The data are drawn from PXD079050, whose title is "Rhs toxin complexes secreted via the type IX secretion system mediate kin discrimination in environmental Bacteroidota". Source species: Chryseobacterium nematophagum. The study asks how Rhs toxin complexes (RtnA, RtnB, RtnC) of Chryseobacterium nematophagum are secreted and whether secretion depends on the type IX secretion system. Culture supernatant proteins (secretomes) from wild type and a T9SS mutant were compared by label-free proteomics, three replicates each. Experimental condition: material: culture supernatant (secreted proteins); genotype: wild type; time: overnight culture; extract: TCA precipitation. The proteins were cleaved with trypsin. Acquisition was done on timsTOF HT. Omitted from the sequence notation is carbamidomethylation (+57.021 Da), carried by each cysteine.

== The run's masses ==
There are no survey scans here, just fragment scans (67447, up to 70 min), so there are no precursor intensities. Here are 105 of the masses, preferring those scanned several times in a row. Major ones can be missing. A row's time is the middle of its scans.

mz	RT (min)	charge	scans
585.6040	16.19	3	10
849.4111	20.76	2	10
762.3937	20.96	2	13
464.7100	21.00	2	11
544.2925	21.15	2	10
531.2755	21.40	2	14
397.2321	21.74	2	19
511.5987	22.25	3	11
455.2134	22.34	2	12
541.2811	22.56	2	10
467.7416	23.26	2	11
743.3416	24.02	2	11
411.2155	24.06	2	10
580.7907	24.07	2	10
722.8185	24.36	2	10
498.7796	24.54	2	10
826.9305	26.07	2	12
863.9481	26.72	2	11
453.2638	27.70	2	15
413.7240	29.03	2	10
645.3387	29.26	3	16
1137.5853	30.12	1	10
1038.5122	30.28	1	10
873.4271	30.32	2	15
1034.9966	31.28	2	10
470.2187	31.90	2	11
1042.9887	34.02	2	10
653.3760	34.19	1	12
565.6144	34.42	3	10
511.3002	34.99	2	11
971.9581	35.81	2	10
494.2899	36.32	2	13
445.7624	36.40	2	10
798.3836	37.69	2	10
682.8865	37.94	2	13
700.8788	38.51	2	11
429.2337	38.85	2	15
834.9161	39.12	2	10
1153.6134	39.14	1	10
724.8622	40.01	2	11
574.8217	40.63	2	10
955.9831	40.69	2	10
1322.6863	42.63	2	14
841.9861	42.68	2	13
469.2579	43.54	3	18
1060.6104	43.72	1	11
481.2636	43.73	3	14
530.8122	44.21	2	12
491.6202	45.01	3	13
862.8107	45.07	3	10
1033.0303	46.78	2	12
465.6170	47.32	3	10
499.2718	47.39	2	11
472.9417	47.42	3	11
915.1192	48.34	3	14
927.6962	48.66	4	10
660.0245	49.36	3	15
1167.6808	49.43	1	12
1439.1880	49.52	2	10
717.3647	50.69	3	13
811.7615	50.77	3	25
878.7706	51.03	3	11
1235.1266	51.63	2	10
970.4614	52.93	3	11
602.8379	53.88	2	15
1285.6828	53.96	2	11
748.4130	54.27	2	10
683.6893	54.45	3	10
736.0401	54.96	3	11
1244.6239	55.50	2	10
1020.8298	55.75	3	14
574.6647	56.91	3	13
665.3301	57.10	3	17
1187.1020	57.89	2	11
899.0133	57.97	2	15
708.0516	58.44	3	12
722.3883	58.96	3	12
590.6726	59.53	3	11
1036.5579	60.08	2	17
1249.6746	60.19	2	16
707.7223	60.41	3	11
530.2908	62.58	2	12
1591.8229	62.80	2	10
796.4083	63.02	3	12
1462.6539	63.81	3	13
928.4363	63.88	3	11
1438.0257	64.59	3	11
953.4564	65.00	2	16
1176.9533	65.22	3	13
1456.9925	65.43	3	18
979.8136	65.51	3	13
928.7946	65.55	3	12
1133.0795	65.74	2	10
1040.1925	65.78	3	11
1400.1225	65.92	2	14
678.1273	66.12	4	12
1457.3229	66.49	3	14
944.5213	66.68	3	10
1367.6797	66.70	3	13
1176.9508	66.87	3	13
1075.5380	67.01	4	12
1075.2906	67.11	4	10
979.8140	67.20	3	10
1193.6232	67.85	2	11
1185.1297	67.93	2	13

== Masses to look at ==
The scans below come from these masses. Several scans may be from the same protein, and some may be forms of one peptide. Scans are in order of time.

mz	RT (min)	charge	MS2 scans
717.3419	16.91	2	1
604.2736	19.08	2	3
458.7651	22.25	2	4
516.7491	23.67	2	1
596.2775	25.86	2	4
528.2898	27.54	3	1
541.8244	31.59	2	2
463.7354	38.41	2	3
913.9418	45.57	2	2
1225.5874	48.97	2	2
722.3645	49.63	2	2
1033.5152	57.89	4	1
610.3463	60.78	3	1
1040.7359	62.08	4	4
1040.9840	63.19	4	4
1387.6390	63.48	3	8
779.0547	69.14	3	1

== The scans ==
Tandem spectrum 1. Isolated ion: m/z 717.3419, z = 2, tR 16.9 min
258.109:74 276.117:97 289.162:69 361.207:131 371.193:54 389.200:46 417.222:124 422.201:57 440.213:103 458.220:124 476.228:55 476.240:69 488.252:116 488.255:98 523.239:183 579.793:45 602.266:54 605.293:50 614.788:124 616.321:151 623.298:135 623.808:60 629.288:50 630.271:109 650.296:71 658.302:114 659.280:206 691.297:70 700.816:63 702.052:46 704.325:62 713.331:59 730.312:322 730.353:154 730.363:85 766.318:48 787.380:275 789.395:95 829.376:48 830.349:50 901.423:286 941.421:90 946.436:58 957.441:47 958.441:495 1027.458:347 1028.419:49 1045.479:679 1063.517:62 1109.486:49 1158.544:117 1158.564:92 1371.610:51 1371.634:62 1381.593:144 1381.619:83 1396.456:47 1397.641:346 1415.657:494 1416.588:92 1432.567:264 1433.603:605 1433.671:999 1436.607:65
Top hit: TSSLSGNGNQAQNR
Conf.: almost certain
Identified fragments: 289.162 (y(2)); 417.222 (y(3)); 488.255 (y(4)); 616.321 (y(5)); 730.363 (y(6)); 787.380 (y(7)); 901.423 (y(8)); 958.441 (y(9)); 1045.479 (y(10)); 523.239 (y(10)^2+); 1158.564 (y(11)); 579.793 (y(11)^2+); 623.298 (y(12)^2+); 276.117 (b(3)); 389.200 (b(4)); 476.240 (b(5)); 704.325 (b(8)); 946.436 (b(10)); 713.331 (y(6)-NH3); 941.421 (y(9)-NH3); 1027.458 (y(10)-H2O); 614.788 (y(12)-NH3^2+); 658.302 (y(13)-NH3^2+); 258.109 (b(3)-H2O); 371.193 (b(4)-H2O); 458.220 (b(5)-H2O); 629.288 (b(7)-H2O); 630.271 (b(7)-NH3); 361.207 (a(4)); 1433.671 (prec)

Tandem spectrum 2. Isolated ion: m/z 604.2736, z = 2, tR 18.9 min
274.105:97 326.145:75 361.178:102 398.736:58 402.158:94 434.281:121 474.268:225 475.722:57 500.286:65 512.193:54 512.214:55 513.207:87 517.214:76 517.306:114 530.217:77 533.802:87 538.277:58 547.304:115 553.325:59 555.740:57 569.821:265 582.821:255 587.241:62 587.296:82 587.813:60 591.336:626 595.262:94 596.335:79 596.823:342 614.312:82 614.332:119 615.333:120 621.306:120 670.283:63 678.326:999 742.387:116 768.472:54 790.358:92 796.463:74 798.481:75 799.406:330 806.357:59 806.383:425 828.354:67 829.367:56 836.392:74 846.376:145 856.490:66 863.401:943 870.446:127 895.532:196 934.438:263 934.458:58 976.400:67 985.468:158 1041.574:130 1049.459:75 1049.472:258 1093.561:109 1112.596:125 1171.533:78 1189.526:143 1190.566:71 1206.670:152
Top hit: GTN[+0.9840]AGQGM[+15.9949]LEGR
Conf.: almost certain
Identified fragments: 361.178 (y(3)); 474.268 (y(4)); 621.306 (y(5)); 678.326 (y(6)); 806.383 (y(7)); 863.401 (y(8)); 934.438 (y(9)); 1049.472 (y(10)); 274.105 (b(3)); 402.158 (b(5)); 530.217 (b(6)); 587.241 (b(7)); 976.400 (b(10)); 742.387 (y(7)-CH4SO); 799.406 (y(8)-CH4SO); 846.376 (y(8)-NH3); 870.446 (y(9)-CH4SO); 985.468 (y(10)-CH4SO); 512.214 (b(6)-H2O); 595.262 (prec-H2O^2+)

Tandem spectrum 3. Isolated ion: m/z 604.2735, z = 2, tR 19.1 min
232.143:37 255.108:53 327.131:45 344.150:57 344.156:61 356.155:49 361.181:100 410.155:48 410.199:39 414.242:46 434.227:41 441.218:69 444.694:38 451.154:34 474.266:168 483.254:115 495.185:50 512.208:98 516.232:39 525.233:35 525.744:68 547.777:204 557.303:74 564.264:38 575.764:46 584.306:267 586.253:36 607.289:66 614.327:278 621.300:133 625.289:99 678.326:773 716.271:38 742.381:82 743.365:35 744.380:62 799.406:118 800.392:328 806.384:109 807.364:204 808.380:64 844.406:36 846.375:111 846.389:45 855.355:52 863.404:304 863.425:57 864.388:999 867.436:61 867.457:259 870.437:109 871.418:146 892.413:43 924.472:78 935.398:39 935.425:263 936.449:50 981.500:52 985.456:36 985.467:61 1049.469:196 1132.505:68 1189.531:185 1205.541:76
The same precursor as scan 2 and at about the same time. A modification may sit on another residue here, which would move the fragments between the two sites. Recurring here: that scan's y(3), y(4), y(5), y(6) and y(10).
Top hit: GTNAGQ[+0.9840]GM[+15.9949]LEGR
Conf.: almost certain
Identified fragments: 232.143 (y(2)); 361.181 (y(3)); 474.266 (y(4)); 621.300 (y(5)); 678.326 (y(6)); 807.364 (y(7)); 864.388 (y(8)); 935.425 (y(9)); 1049.469 (y(10)); 525.233 (y(10)^2+); 575.764 (y(11)^2+); 344.156 (b(4)); 557.303 (y(5)-CH4SO); 614.327 (y(6)-CH4SO); 743.365 (y(7)-CH4SO); 800.392 (y(8)-CH4SO); 846.375 (y(8)-H2O); 985.467 (y(10)-CH4SO); 516.232 (y(10)-H2O^2+); 1132.505 (y(11)-H2O); 255.108 (b(3)-H2O); 327.131 (b(4)-NH3); 512.208 (b(6)-H2O); 716.271 (b(8)-H2O)

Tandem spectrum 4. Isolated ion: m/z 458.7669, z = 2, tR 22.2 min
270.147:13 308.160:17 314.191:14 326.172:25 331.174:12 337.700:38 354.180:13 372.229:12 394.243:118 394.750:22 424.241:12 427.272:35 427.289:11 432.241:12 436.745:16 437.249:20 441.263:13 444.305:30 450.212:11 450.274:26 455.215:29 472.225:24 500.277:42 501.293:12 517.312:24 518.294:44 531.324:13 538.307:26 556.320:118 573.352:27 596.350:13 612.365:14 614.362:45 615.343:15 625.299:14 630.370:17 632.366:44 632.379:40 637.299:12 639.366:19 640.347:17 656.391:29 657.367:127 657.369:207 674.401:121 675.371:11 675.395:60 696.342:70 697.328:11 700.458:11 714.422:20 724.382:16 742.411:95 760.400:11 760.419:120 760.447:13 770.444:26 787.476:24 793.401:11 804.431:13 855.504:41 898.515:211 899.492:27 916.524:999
Top hit: none found

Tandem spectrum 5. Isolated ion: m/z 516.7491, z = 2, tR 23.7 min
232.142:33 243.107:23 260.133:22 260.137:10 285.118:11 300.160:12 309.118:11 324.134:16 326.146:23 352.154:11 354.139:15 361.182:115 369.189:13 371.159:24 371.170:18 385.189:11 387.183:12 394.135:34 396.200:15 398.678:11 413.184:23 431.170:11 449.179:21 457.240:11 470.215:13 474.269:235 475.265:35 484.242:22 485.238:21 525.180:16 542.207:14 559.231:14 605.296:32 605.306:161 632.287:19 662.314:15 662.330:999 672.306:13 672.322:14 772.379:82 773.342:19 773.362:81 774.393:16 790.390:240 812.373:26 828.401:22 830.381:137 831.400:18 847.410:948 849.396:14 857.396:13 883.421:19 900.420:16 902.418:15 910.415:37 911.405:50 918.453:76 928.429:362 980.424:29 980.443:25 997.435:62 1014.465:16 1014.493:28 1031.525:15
Against scan 3, the neutral mass is about 175.05 Da lighter. Shared peaks include scan 3's y(2), y(3) and y(4).
Top hit: NAGQGMLEGR
Conf.: almost certain
Identified fragments: 232.142 (y(2)); 361.182 (y(3)); 474.269 (y(4)); 605.306 (y(5)); 662.330 (y(6)); 790.390 (y(7)); 847.410 (y(8)); 918.453 (y(9)); 243.107 (b(3)); 371.170 (b(4)); 559.231 (b(6)); 672.306 (b(7)); 457.240 (y(4)-NH3); 772.379 (y(7)-H2O); 773.362 (y(7)-NH3); 387.183 (y(7)-NH3^2+); 830.381 (y(8)-NH3); 900.420 (y(9)-H2O); 354.139 (b(4)-NH3); 542.207 (b(6)-NH3)

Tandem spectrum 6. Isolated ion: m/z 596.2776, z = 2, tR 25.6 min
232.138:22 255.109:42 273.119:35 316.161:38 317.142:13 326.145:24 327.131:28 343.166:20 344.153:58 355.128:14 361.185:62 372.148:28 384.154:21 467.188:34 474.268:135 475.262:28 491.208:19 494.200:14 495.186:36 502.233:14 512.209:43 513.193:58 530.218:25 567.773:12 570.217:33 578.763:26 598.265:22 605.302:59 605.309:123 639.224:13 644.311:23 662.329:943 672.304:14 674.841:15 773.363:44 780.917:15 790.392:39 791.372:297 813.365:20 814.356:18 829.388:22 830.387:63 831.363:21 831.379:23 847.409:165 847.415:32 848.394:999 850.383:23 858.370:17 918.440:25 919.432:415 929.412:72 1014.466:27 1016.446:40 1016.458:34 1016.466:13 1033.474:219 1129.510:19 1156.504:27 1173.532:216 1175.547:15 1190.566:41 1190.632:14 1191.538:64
Relative to scan 3, this peptide measures about 15.99 Da lighter. Shared peaks include scan 3's b(4), y(2), y(3) and y(4). Shifted by that mass: scan 3's y(5) to 605.309, y(6) to 662.329, y(7) to 791.372, y(8) to 848.394, y(9) to 919.432.
Top hit: GTNAGQ[+0.9840]GMLEGR
Conf.: almost certain
Identified fragments: 232.138 (y(2)); 361.185 (y(3)); 474.268 (y(4)); 605.309 (y(5)); 662.329 (y(6)); 791.372 (y(7)); 848.394 (y(8)); 919.432 (y(9)); 1033.474 (y(10)); 273.119 (b(3)); 344.153 (b(4)); 530.218 (b(6)); 831.363 (b(9)); 773.363 (y(7)-H2O); 830.387 (y(8)-H2O); 1016.446 (y(10)-NH3); 255.109 (b(3)-H2O); 326.145 (b(4)-H2O); 327.131 (b(4)-NH3); 384.154 (b(5)-NH3); 512.209 (b(6)-H2O); 513.193 (b(6)-NH3); 570.217 (b(7)-NH3); 316.161 (a(4)); 1191.538 (prec)

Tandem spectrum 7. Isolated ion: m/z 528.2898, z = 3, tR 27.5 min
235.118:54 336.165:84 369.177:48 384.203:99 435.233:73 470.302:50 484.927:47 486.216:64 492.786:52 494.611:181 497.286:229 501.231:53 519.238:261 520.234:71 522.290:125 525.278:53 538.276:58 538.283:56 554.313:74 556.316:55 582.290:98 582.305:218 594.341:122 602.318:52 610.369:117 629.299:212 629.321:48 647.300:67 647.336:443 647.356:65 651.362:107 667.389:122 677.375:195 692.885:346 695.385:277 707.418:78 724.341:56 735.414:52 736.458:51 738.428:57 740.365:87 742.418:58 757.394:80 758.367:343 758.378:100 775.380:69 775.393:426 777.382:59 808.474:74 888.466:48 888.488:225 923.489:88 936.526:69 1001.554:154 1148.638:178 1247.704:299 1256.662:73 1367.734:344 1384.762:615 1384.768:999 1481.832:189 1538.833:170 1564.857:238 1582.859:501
Top hit: TPHVFIIQKENEK
Conf.: almost certain
Identified fragments: 519.238 (y(4)); 647.336 (y(5)); 775.393 (y(6)); 888.488 (y(7)); 1001.554 (y(8)); 1148.638 (y(9)); 1247.704 (y(10)); 1384.762 (y(11)); 692.885 (y(11)^2+); 1481.832 (y(12)); 494.611 (y(12)^3+); 336.165 (b(3)); 435.233 (b(4)); 582.305 (b(5)); 695.385 (b(6)); 808.474 (b(7)); 936.526 (b(8)); 501.231 (y(4)-H2O); 629.321 (y(5)-H2O); 757.394 (y(6)-H2O); 758.367 (y(6)-NH3); 1367.734 (y(11)-NH3); 677.375 (b(6)-H2O); 554.313 (a(5)); 667.389 (a(6)); 522.290 (prec-H2O^3+); 1582.859 (prec); 235.118 (int(PH)); 384.203 (int(HVF)); 497.286 (int(HVFI)); 594.341 (int(PHVFI))

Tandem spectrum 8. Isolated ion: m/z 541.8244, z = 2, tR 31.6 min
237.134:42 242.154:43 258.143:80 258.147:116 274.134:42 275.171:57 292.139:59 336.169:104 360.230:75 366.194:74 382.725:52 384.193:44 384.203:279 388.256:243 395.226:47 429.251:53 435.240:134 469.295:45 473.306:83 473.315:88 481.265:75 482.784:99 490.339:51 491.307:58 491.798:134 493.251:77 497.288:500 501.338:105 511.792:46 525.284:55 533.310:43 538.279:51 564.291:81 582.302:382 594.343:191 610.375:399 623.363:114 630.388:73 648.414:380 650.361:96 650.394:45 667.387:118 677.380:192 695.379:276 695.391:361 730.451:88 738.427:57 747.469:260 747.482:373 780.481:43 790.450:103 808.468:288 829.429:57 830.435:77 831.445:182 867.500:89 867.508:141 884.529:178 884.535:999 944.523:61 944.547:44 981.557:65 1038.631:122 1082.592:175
Relative to scan 7, this peptide measures about 500.21 Da lighter. Recurring here: scan 7's b(3), b(4), b(5), b(6) and b(7). Shifted by that mass: scan 7's y(8) to 501.338 (y(4) here), y(9) to 648.414 (y(5) here), y(10) to 747.482 (y(6) here), y(11) to 884.535 (y(7) here).
Top hit: TPHVFIIQK
Conf.: almost certain
Identified fragments: 275.171 (y(2)); 388.256 (y(3)); 501.338 (y(4)); 648.414 (y(5)); 747.482 (y(6)); 884.535 (y(7)); 491.307 (y(8)^2+); 336.169 (b(3)); 435.240 (b(4)); 582.302 (b(5)); 695.391 (b(6)); 808.468 (b(7)); 258.143 (y(2)-NH3); 730.451 (y(6)-NH3); 867.508 (y(7)-NH3); 482.784 (y(8)-NH3^2+); 564.291 (b(5)-H2O); 677.380 (b(6)-H2O); 790.450 (b(7)-H2O); 780.481 (a(7)); 533.310 (prec-NH3^2+); 237.134 (int(HV)); 360.230 (int(VFI)); 384.203 (int(HVF)); 473.315 (int(VFII)); 497.288 (int(HVFI)); 594.343 (int(PHVFI))

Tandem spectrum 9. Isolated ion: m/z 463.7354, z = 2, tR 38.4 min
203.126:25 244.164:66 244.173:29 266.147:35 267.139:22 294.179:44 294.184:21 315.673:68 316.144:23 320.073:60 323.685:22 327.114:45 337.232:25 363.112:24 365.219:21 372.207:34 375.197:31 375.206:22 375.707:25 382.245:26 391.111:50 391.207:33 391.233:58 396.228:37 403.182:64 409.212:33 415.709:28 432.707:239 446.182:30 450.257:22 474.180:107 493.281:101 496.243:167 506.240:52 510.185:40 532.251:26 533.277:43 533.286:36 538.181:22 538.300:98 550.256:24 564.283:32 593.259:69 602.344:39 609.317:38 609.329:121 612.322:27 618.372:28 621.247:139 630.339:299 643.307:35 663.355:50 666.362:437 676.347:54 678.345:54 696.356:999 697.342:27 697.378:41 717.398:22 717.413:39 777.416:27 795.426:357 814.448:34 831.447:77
Top hit: MVSLSDFK
Conf.: almost certain
Identified fragments: 294.179 (y(2)); 409.212 (y(3)); 496.243 (y(4)); 609.329 (y(5)); 696.356 (y(6)); 795.426 (y(7)); 678.345 (y(6)-H2O); 777.416 (y(7)-H2O); 403.182 (int(SLSD))

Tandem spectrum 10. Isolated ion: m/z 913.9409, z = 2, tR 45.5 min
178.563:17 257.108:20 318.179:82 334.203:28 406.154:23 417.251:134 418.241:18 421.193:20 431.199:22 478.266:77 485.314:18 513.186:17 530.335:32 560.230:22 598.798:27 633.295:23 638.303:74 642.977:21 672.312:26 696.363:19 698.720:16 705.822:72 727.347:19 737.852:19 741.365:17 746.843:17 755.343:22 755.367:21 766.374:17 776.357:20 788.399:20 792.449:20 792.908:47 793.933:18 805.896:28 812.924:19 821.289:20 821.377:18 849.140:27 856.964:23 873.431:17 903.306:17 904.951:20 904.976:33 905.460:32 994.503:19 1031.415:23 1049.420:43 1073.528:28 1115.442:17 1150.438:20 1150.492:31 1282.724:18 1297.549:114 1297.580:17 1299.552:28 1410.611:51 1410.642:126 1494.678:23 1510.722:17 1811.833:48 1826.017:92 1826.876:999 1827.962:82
Top hit: GFIVIFTCNHCPYAK
Conf.: almost certain
Identified fragments: 478.266 (y(4)); 638.303 (y(5)); 1049.420 (y(8)); 1150.492 (y(9)); 1297.549 (y(10)); 1410.642 (y(11)); 705.822 (y(11)^2+); 755.343 (y(12)^2+); 318.179 (b(3)); 417.251 (b(4)); 530.335 (b(5)); 746.843 (y(12)-NH3^2+); 904.951 (prec-H2O^2+); 1826.876 (prec); 513.186 (int(TCNH)); 905.460 (prec-H2O^2+ M+1)

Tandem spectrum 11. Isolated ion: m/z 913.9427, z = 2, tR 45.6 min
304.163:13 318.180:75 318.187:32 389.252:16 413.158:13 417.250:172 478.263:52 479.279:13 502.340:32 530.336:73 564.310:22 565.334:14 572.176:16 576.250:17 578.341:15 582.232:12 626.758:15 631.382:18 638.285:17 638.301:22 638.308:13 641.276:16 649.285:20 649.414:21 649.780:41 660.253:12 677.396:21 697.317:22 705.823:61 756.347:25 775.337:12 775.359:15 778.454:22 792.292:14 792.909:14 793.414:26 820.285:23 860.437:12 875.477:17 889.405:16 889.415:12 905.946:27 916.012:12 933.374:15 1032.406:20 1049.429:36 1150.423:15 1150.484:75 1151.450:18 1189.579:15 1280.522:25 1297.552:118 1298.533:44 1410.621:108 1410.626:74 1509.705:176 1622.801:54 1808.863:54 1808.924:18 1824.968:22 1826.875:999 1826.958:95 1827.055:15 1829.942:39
Same precursor as scan 10 and at about the same time. The peaks in common include scan 10's b(5), y(4), y(5), y(8), y(9), y(10), y(11) and y(11)^2+.
Top hit: GFIVIFTCNHCPYAK
Conf.: almost certain
Identified fragments: 478.263 (y(4)); 638.301 (y(5)); 775.359 (y(6)); 889.405 (y(7)); 1049.429 (y(8)); 1150.484 (y(9)); 1297.552 (y(10)); 649.285 (y(10)^2+); 1410.626 (y(11)); 705.823 (y(11)^2+); 1509.705 (y(12)); 1622.801 (y(13)); 318.180 (b(3)); 417.250 (b(4)); 530.336 (b(5)); 677.396 (b(6)); 778.454 (b(7)); 1189.579 (b(10)); 1032.406 (y(8)-NH3); 1280.522 (y(10)-NH3); 697.317 (y(11)-NH3^2+); 502.340 (a(5)); 649.414 (a(6)); 1826.875 (prec); 572.176 (int(CNHC))

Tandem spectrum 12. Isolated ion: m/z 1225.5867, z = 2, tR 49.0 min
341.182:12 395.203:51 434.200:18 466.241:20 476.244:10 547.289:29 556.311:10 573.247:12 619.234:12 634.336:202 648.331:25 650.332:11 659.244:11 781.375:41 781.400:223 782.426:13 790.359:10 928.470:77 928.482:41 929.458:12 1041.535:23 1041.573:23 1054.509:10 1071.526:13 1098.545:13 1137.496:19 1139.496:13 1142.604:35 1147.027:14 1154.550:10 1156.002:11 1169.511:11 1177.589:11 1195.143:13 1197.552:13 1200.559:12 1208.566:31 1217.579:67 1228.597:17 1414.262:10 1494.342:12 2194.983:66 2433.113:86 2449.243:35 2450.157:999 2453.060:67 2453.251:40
Top hit: AALQYTCTNNGNTLFFPAAGYR
Conf.: almost certain
Identified fragments: 395.203 (y(3)); 466.241 (y(4)); 634.336 (y(6)); 781.400 (y(7)); 928.470 (y(8)); 1041.535 (y(9)); 1142.604 (y(10)); 2194.983 (y(19)); 1154.550 (y(20)^2+); 547.289 (b(5)); 648.331 (b(6)); 1137.496 (b(10)); 790.359 (b(7)-H2O); 2450.157 (prec)

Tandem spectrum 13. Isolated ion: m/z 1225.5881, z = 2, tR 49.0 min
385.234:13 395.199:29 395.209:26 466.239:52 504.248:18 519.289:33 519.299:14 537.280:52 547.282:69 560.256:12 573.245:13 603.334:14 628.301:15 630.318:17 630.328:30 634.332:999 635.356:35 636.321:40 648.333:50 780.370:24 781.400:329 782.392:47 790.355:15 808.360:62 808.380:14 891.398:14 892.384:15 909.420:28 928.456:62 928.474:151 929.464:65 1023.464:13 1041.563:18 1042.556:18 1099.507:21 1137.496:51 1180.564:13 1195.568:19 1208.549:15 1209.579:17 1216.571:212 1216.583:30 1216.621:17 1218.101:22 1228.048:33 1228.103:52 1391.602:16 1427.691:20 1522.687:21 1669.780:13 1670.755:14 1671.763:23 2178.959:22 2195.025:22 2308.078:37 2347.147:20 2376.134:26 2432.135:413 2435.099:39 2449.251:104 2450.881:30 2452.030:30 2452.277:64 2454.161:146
The same precursor as scan 12 and at about the same time. Recurring here: that scan's b(6), b(10), y(3), y(4), y(6), y(7), y(8) and y(19).
Top hit: AALQYTCTNNGNTLFFPAAGYR
Conf.: almost certain
Identified fragments: 395.199 (y(3)); 466.239 (y(4)); 537.280 (y(5)); 634.332 (y(6)); 781.400 (y(7)); 928.474 (y(8)); 1041.563 (y(9)); 1427.691 (y(13)); 2195.025 (y(19)); 2308.078 (y(20)); 547.282 (b(5)); 648.333 (b(6)); 808.360 (b(7)); 909.420 (b(8)); 1023.464 (b(9)); 1137.496 (b(10)); 1522.687 (b(14)); 1669.780 (b(15)); 630.328 (b(6)-H2O); 790.355 (b(7)-H2O); 891.398 (b(8)-H2O); 892.384 (b(8)-NH3); 1391.602 (b(13)-H2O); 519.289 (a(5)); 780.370 (a(7)); 1216.571 (prec-H2O^2+)

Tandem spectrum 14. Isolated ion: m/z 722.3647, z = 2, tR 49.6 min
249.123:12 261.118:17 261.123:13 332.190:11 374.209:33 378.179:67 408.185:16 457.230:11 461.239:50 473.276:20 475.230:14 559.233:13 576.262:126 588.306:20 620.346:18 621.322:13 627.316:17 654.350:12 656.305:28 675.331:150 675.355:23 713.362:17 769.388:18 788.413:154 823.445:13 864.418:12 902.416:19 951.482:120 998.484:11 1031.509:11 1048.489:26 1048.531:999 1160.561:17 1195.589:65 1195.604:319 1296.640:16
Top hit: FTFPYLVDEGQK
Conf.: almost certain
Identified fragments: 332.190 (y(3)); 461.239 (y(4)); 576.262 (y(5)); 675.331 (y(6)); 788.413 (y(7)); 951.482 (y(8)); 1048.531 (y(9)); 1195.604 (y(10)); 1296.640 (y(11)); 249.123 (b(2)); 656.305 (b(5)); 769.388 (b(6)); 559.233 (y(5)-NH3); 1031.509 (y(9)-NH3); 378.179 (b(3)-H2O); 475.230 (b(4)-H2O); 713.362 (prec-H2O^2+); 261.123 (int(PY)); 374.209 (int(PYL)); 457.230 (int(LVDE)); 473.276 (int(PYLV)); 588.306 (int(PYLVD))

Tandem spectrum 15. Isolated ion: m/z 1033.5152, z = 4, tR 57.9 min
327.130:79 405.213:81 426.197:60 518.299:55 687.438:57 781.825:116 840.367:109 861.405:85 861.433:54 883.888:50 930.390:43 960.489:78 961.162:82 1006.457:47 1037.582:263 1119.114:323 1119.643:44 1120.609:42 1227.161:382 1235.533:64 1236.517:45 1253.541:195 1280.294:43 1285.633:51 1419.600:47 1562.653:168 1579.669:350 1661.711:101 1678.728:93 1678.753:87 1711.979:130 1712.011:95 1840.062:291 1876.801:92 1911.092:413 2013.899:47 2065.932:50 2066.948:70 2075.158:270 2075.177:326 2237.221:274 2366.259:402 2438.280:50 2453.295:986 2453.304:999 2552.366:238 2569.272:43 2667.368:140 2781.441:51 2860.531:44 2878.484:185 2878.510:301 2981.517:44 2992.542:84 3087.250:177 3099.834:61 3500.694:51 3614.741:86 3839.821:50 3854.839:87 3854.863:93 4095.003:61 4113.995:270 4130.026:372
Top hit: YIGAIDNNYDNPNDVSEYYAQDALNALIKGEPIKTTK
Conf.: highly likely
Identified fragments: 687.438 (y(6)); 1712.011 (y(16)); 1840.062 (y(17)); 1911.092 (y(18)); 1037.582 (y(19)^2+); 2237.221 (y(20)); 1119.114 (y(20)^2+); 2366.259 (y(21)); 2453.295 (y(22)); 1227.161 (y(22)^2+); 2552.366 (y(23)); 2667.368 (y(24)); 2781.441 (y(25)); 2878.484 (y(26)); 2992.542 (y(27)); 3854.863 (y(35)); 1285.633 (y(35)^3+); 405.213 (b(4)); 518.299 (b(5)); 861.405 (b(8)); 1253.541 (b(11)); 1579.669 (b(14)); 1678.728 (b(15)); 1006.457 (b(9)-H2O); 1235.533 (b(11)-H2O); 1236.517 (b(11)-NH3); 1562.653 (b(14)-NH3); 1661.711 (b(15)-NH3); 1876.801 (b(17)-H2O); 327.130 (int(DNP)); 426.197 (int(PNDV))

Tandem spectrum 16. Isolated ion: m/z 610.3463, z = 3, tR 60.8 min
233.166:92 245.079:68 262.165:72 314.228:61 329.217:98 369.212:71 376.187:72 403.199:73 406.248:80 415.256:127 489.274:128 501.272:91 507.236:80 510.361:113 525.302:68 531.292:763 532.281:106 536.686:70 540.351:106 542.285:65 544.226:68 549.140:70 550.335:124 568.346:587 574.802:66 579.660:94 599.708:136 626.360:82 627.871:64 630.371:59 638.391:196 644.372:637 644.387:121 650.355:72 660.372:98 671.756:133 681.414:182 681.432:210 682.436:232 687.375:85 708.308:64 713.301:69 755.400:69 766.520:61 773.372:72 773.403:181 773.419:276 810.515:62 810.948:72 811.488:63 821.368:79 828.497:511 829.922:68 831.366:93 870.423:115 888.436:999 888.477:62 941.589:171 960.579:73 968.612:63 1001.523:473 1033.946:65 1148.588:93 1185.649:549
Top hit: AKSPAIIFIDEIDAIGR
Conf.: highly likely
Identified fragments: 531.292 (y(5)); 644.372 (y(6)); 773.419 (y(7)); 888.436 (y(8)); 1001.523 (y(9)); 501.272 (y(9)^2+); 1148.588 (y(10)); 574.802 (y(10)^2+); 568.346 (b(6)); 681.432 (b(7)); 828.497 (b(8)); 941.589 (b(9)); 1185.649 (b(11)); 626.360 (y(6)-H2O); 755.400 (y(7)-H2O); 870.423 (y(8)-H2O); 550.335 (b(6)-H2O); 540.351 (a(6)); 245.079 (int(DE)); 369.212 (int(SPAI)); 376.187 (int(FID)); 489.274 (int(IFID))

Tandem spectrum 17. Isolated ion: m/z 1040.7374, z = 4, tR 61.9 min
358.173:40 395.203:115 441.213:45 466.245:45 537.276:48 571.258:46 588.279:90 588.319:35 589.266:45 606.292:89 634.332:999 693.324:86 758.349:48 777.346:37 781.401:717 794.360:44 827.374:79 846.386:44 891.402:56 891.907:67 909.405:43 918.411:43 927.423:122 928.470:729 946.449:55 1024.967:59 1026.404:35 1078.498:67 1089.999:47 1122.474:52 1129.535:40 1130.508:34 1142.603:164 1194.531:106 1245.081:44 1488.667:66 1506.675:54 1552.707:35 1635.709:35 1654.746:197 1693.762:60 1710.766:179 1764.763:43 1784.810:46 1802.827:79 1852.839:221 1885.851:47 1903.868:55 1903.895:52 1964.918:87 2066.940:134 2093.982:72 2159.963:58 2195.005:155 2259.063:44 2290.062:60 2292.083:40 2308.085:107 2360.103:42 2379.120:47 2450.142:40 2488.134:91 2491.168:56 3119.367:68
Relative to scan 13, this peptide measures about 1709.76 Da heavier. The peaks in common include that scan's y(3), y(4), y(5), y(6), y(7), y(8), y(19) and y(20).
Top hit: SNVGTFSTGLDDPTNFGAALQYTCTNNGNTLFFPAAGYR
Conf.: almost certain
Identified fragments: 395.203 (y(3)); 466.245 (y(4)); 537.276 (y(5)); 634.332 (y(6)); 781.401 (y(7)); 928.470 (y(8)); 1142.603 (y(10)); 1802.827 (y(16)); 1903.868 (y(17)); 2066.940 (y(18)); 2195.005 (y(19)); 2308.085 (y(20)); 2379.120 (y(21)); 2450.142 (y(22)); 358.173 (b(4)); 606.292 (b(6)); 693.324 (b(7)); 1194.531 (b(12)); 1506.675 (b(15)); 1710.766 (b(17)); 1852.839 (b(19)); 2093.982 (b(21)); 3119.367 (b(30)); 1784.810 (y(16)-H2O); 1024.967 (y(18)-H2O^2+); 2290.062 (y(20)-H2O); 1245.081 (y(23)-H2O^2+); 441.213 (b(5)-H2O); 588.279 (b(6)-H2O); 589.266 (b(6)-NH3); 777.346 (b(8)-NH3); 1488.667 (b(15)-H2O); 1764.763 (b(18)-NH3)

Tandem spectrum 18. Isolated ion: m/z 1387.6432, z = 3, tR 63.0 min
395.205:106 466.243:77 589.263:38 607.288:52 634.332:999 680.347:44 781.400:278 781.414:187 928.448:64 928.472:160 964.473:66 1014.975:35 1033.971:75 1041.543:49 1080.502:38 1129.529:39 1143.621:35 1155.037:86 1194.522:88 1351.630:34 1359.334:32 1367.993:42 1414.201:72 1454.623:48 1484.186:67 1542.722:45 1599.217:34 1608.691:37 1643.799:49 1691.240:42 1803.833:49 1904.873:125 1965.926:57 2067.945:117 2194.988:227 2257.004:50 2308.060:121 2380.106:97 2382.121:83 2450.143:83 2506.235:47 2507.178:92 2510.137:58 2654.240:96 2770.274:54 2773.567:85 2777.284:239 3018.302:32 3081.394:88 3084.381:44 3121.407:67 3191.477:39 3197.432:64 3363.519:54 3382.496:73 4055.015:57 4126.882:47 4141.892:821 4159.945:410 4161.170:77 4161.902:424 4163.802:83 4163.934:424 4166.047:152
Compared with scan 17, the neutral mass is about 0.99 Da heavier. Shared peaks include that scan's b(12), y(3), y(4), y(6), y(7) and y(8). Shifted by that mass: that scan's y(16) to 1803.833, y(17) to 1904.873, y(18) to 2067.945, y(21) to 2380.106.
Top hit: SNVGTFSTGLDDPTNFGAALQYTCTNN[+0.9840]GNTLFFPAAGYR
Conf.: more likely than not
Lower-ranked matches: SNVGTFSTGLDDPTNFGAALQYTCTNNGN[+0.9840]TLFFPAAGYR (less likely); SNVGTFSTGLDDPTNFGAALQYTCTN[+0.9840]NGNTLFFPAAGYR (less likely)
Identified fragments (best match): 395.205 (y(3)); 466.243 (y(4)); 634.332 (y(6)); 781.400 (y(7)); 928.472 (y(8)); 1041.543 (y(9)); 1542.722 (y(14)); 1643.799 (y(15)); 1803.833 (y(16)); 1904.873 (y(17)); 2067.945 (y(18)); 1155.037 (y(20)^2+); 2380.106 (y(21)); 1484.186 (y(27)^2+); 3197.432 (y(29)); 1599.217 (y(29)^2+); 964.473 (b(10)); 1194.522 (b(12)); 1965.926 (b(20)); 589.263 (b(6)-NH3); 3363.519 (b(32)-NH3)

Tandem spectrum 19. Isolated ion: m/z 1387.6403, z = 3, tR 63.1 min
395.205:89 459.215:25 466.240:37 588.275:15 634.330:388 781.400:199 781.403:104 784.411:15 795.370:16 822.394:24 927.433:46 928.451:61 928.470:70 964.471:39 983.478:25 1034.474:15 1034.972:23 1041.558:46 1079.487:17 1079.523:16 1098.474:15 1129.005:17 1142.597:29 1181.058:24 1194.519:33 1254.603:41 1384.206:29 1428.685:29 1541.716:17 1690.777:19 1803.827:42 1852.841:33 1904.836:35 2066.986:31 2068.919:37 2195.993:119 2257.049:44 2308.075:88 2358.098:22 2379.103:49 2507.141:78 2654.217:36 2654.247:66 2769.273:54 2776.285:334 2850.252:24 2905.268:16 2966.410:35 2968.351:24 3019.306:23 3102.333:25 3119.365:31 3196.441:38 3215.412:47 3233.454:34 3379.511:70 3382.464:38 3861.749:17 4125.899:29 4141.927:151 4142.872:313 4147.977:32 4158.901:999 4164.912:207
Relative to scan 17, this peptide measures about 0.98 Da heavier. The peaks in common include scan 17's b(12), b(19), y(3), y(4), y(6), y(7), y(8) and y(10). Shifted by that mass: scan 17's y(16) to 1803.827, y(17) to 1904.836, y(19) to 2195.993.
Top hit: SNVGTFSTGLDDPTNFGAALQYTCTNN[+0.9840]GNTLFFPAAGYR
Conf.: highly likely
Lower-ranked matches: SNVGTFSTGLDDPTNFGAALQYTCTNNGN[+0.9840]TLFFPAAGYR (less likely)
Identified fragments (best match): 395.205 (y(3)); 466.240 (y(4)); 634.330 (y(6)); 781.400 (y(7)); 928.470 (y(8)); 1041.558 (y(9)); 1142.597 (y(10)); 1428.685 (y(13)); 822.394 (y(15)^2+); 1803.827 (y(16)); 1904.836 (y(17)); 1034.474 (y(18)^2+); 2195.993 (y(19)); 1098.474 (y(19)^2+); 1254.603 (y(23)^2+); 2769.273 (y(25)); 1541.716 (y(28)^2+); 459.215 (b(5)); 964.471 (b(10)); 1079.487 (b(11)); 1194.519 (b(12)); 1852.841 (b(19)); 2257.049 (b(22)); 2358.098 (b(23)); 2905.268 (b(28)); 3019.306 (b(29)); 3233.454 (b(31)); 588.275 (b(6)-H2O); 3102.333 (b(30)-H2O); 3215.412 (b(31)-H2O); 1034.972 (y(18)^2+ M+1)

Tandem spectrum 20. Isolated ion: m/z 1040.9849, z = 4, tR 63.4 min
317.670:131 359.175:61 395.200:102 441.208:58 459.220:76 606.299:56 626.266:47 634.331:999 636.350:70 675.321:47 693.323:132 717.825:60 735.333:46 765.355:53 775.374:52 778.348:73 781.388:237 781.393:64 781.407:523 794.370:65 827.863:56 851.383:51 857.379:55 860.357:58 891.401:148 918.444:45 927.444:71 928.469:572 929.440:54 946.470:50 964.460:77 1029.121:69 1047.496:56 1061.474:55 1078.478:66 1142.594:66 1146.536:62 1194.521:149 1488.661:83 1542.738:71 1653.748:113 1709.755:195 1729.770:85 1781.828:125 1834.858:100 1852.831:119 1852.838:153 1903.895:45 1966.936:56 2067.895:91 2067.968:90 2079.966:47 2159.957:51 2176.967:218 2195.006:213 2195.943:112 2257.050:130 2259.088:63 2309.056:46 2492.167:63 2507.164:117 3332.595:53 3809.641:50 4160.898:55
Same neutral mass as scan 19, at another charge and at about the same time. Shared peaks include scan 19's b(12), b(19), b(22), y(3), y(6), y(7), y(8) and y(10).
Top hit: SNVGTFSTGLDDPTNFGAALQYTCTNN[+0.9840]GNTLFFPAAGYR
Conf.: about even
Lower-ranked matches: SNVGTFSTGLDDPTNFGAALQYTCTNNGNTLFFPAAGYR as its M+1 isotope (less likely); SNVGTFSTGLDDPTNFGAALQYTCTN[+0.9840]NGNTLFFPAAGYR (less likely); SNVGTFSTGLDDPTNFGAALQYTCTNNGN[+0.9840]TLFFPAAGYR (less likely)
Identified fragments (best match): 395.200 (y(3)); 634.331 (y(6)); 317.670 (y(6)^2+); 781.393 (y(7)); 928.469 (y(8)); 1142.594 (y(10)); 1542.738 (y(14)); 2067.895 (y(18)); 2195.943 (y(19)); 2309.056 (y(20)); 459.220 (b(5)); 606.299 (b(6)); 693.323 (b(7)); 794.370 (b(8)); 851.383 (b(9)); 964.460 (b(10)); 1194.521 (b(12)); 1653.748 (b(16)); 1781.828 (b(18)); 1852.838 (b(19)); 2257.050 (b(22)); 1146.536 (y(20)-NH3^2+); 441.208 (b(5)-H2O); 675.321 (b(7)-H2O); 946.470 (b(10)-H2O); 1061.474 (b(11)-H2O); 1488.661 (b(15)-H2O); 1834.858 (b(19)-H2O); 4160.898 (prec)

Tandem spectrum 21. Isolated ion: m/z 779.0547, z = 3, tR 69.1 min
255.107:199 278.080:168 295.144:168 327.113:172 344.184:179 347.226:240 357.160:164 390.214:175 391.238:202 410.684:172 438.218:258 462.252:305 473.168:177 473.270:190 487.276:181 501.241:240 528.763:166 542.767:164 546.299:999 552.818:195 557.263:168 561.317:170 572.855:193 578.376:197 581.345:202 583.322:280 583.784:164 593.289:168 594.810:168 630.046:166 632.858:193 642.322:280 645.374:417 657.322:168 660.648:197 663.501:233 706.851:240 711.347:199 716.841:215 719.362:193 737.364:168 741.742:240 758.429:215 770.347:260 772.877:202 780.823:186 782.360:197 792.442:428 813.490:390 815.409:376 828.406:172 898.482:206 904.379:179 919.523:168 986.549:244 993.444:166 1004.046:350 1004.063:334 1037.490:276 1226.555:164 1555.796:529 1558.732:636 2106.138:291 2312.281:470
Top hit: VPFFSLSGSDFVEMFVGVGASR
Conf.: about even
Identified fragments: 390.214 (y(4)); 546.299 (y(6)); 645.374 (y(7)); 792.442 (y(8)); 462.252 (y(9)^2+); 1037.490 (b(10))

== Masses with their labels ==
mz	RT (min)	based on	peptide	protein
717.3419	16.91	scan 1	TSSLSGNGNQAQNR	Fibrobacter succinogenes major paralogous domain-containing protein (A0A3M7LE72)
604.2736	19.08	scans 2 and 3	GTN[+0.9840]AGQGM[+15.9949]LEGR	Fibrobacter succinogenes major paralogous domain-containing protein (A0A3M7LE72)
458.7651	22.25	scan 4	unassigned	-
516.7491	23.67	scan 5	NAGQGMLEGR	Fibrobacter succinogenes major paralogous domain-containing protein (A0A3M7LE72)
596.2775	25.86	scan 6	GTNAGQ[+0.9840]GMLEGR	Fibrobacter succinogenes major paralogous domain-containing protein (A0A3M7LE72)
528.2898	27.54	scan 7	TPHVFIIQKENEK	Thioredoxin family protein (A0A3M7LGZ9)
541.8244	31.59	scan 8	TPHVFIIQK	Thioredoxin family protein (A0A3M7LGZ9)
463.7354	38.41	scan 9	MVSLSDFK	Thioredoxin family protein (A0A3M7LGZ9)
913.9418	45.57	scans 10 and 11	GFIVIFTCNHCPYAK	Thioredoxin family protein (A0A3M7LGZ9)
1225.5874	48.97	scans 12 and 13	AALQYTCTNNGNTLFFPAAGYR	Fibrobacter succinogenes major paralogous domain-containing protein (A0A3M7LE72)
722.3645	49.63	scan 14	FTFPYLVDEGQK	Thioredoxin family protein (A0A3M7LGZ9)
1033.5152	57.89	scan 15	YIGAIDNNYDNPNDVSEYYAQDALNALIKGEPIKTTK	Thioredoxin family protein (A0A3M7LGZ9)
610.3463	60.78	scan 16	AKSPAIIFIDEIDAIGR	hflB
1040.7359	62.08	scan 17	SNVGTFSTGLDDPTNFGAALQYTCTNNGNTLFFPAAGYR	Fibrobacter succinogenes major paralogous domain-containing protein (A0A3M7LE72)
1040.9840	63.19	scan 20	SNVGTFSTGLDDPTNFGAALQYTCTNN[+0.9840]GNTLFFPAAGYR (modification uncertain)	Fibrobacter succinogenes major paralogous domain-containing protein (A0A3M7LE72)
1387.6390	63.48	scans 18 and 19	SNVGTFSTGLDDPTNFGAALQYTCTNN[+0.9840]GNTLFFPAAGYR (site uncertain)	Fibrobacter succinogenes major paralogous domain-containing protein (A0A3M7LE72)
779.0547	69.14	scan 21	VPFFSLSGSDFVEMFVGVGASR (uncertain)	hflB, if the peptide is right

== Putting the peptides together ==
- Scans 1, 2, 3, 5, 6, 12, 13, 17, 18, 19 and 20: 5 peptides of Fibrobacter succinogenes major paralogous domain-containing protein (D1632_03365, A0A3M7LE72). These scans cover residues 357-407 and 430-443 of its 454 residues.
- Scans 7, 8, 9, 10, 11, 14 and 15: 6 peptides of Thioredoxin family protein (D1632_02510, A0A3M7LGZ9). These scans cover residues 59-66, 70-84, 132-143, 153-165 and 170-206 of its 218 residues.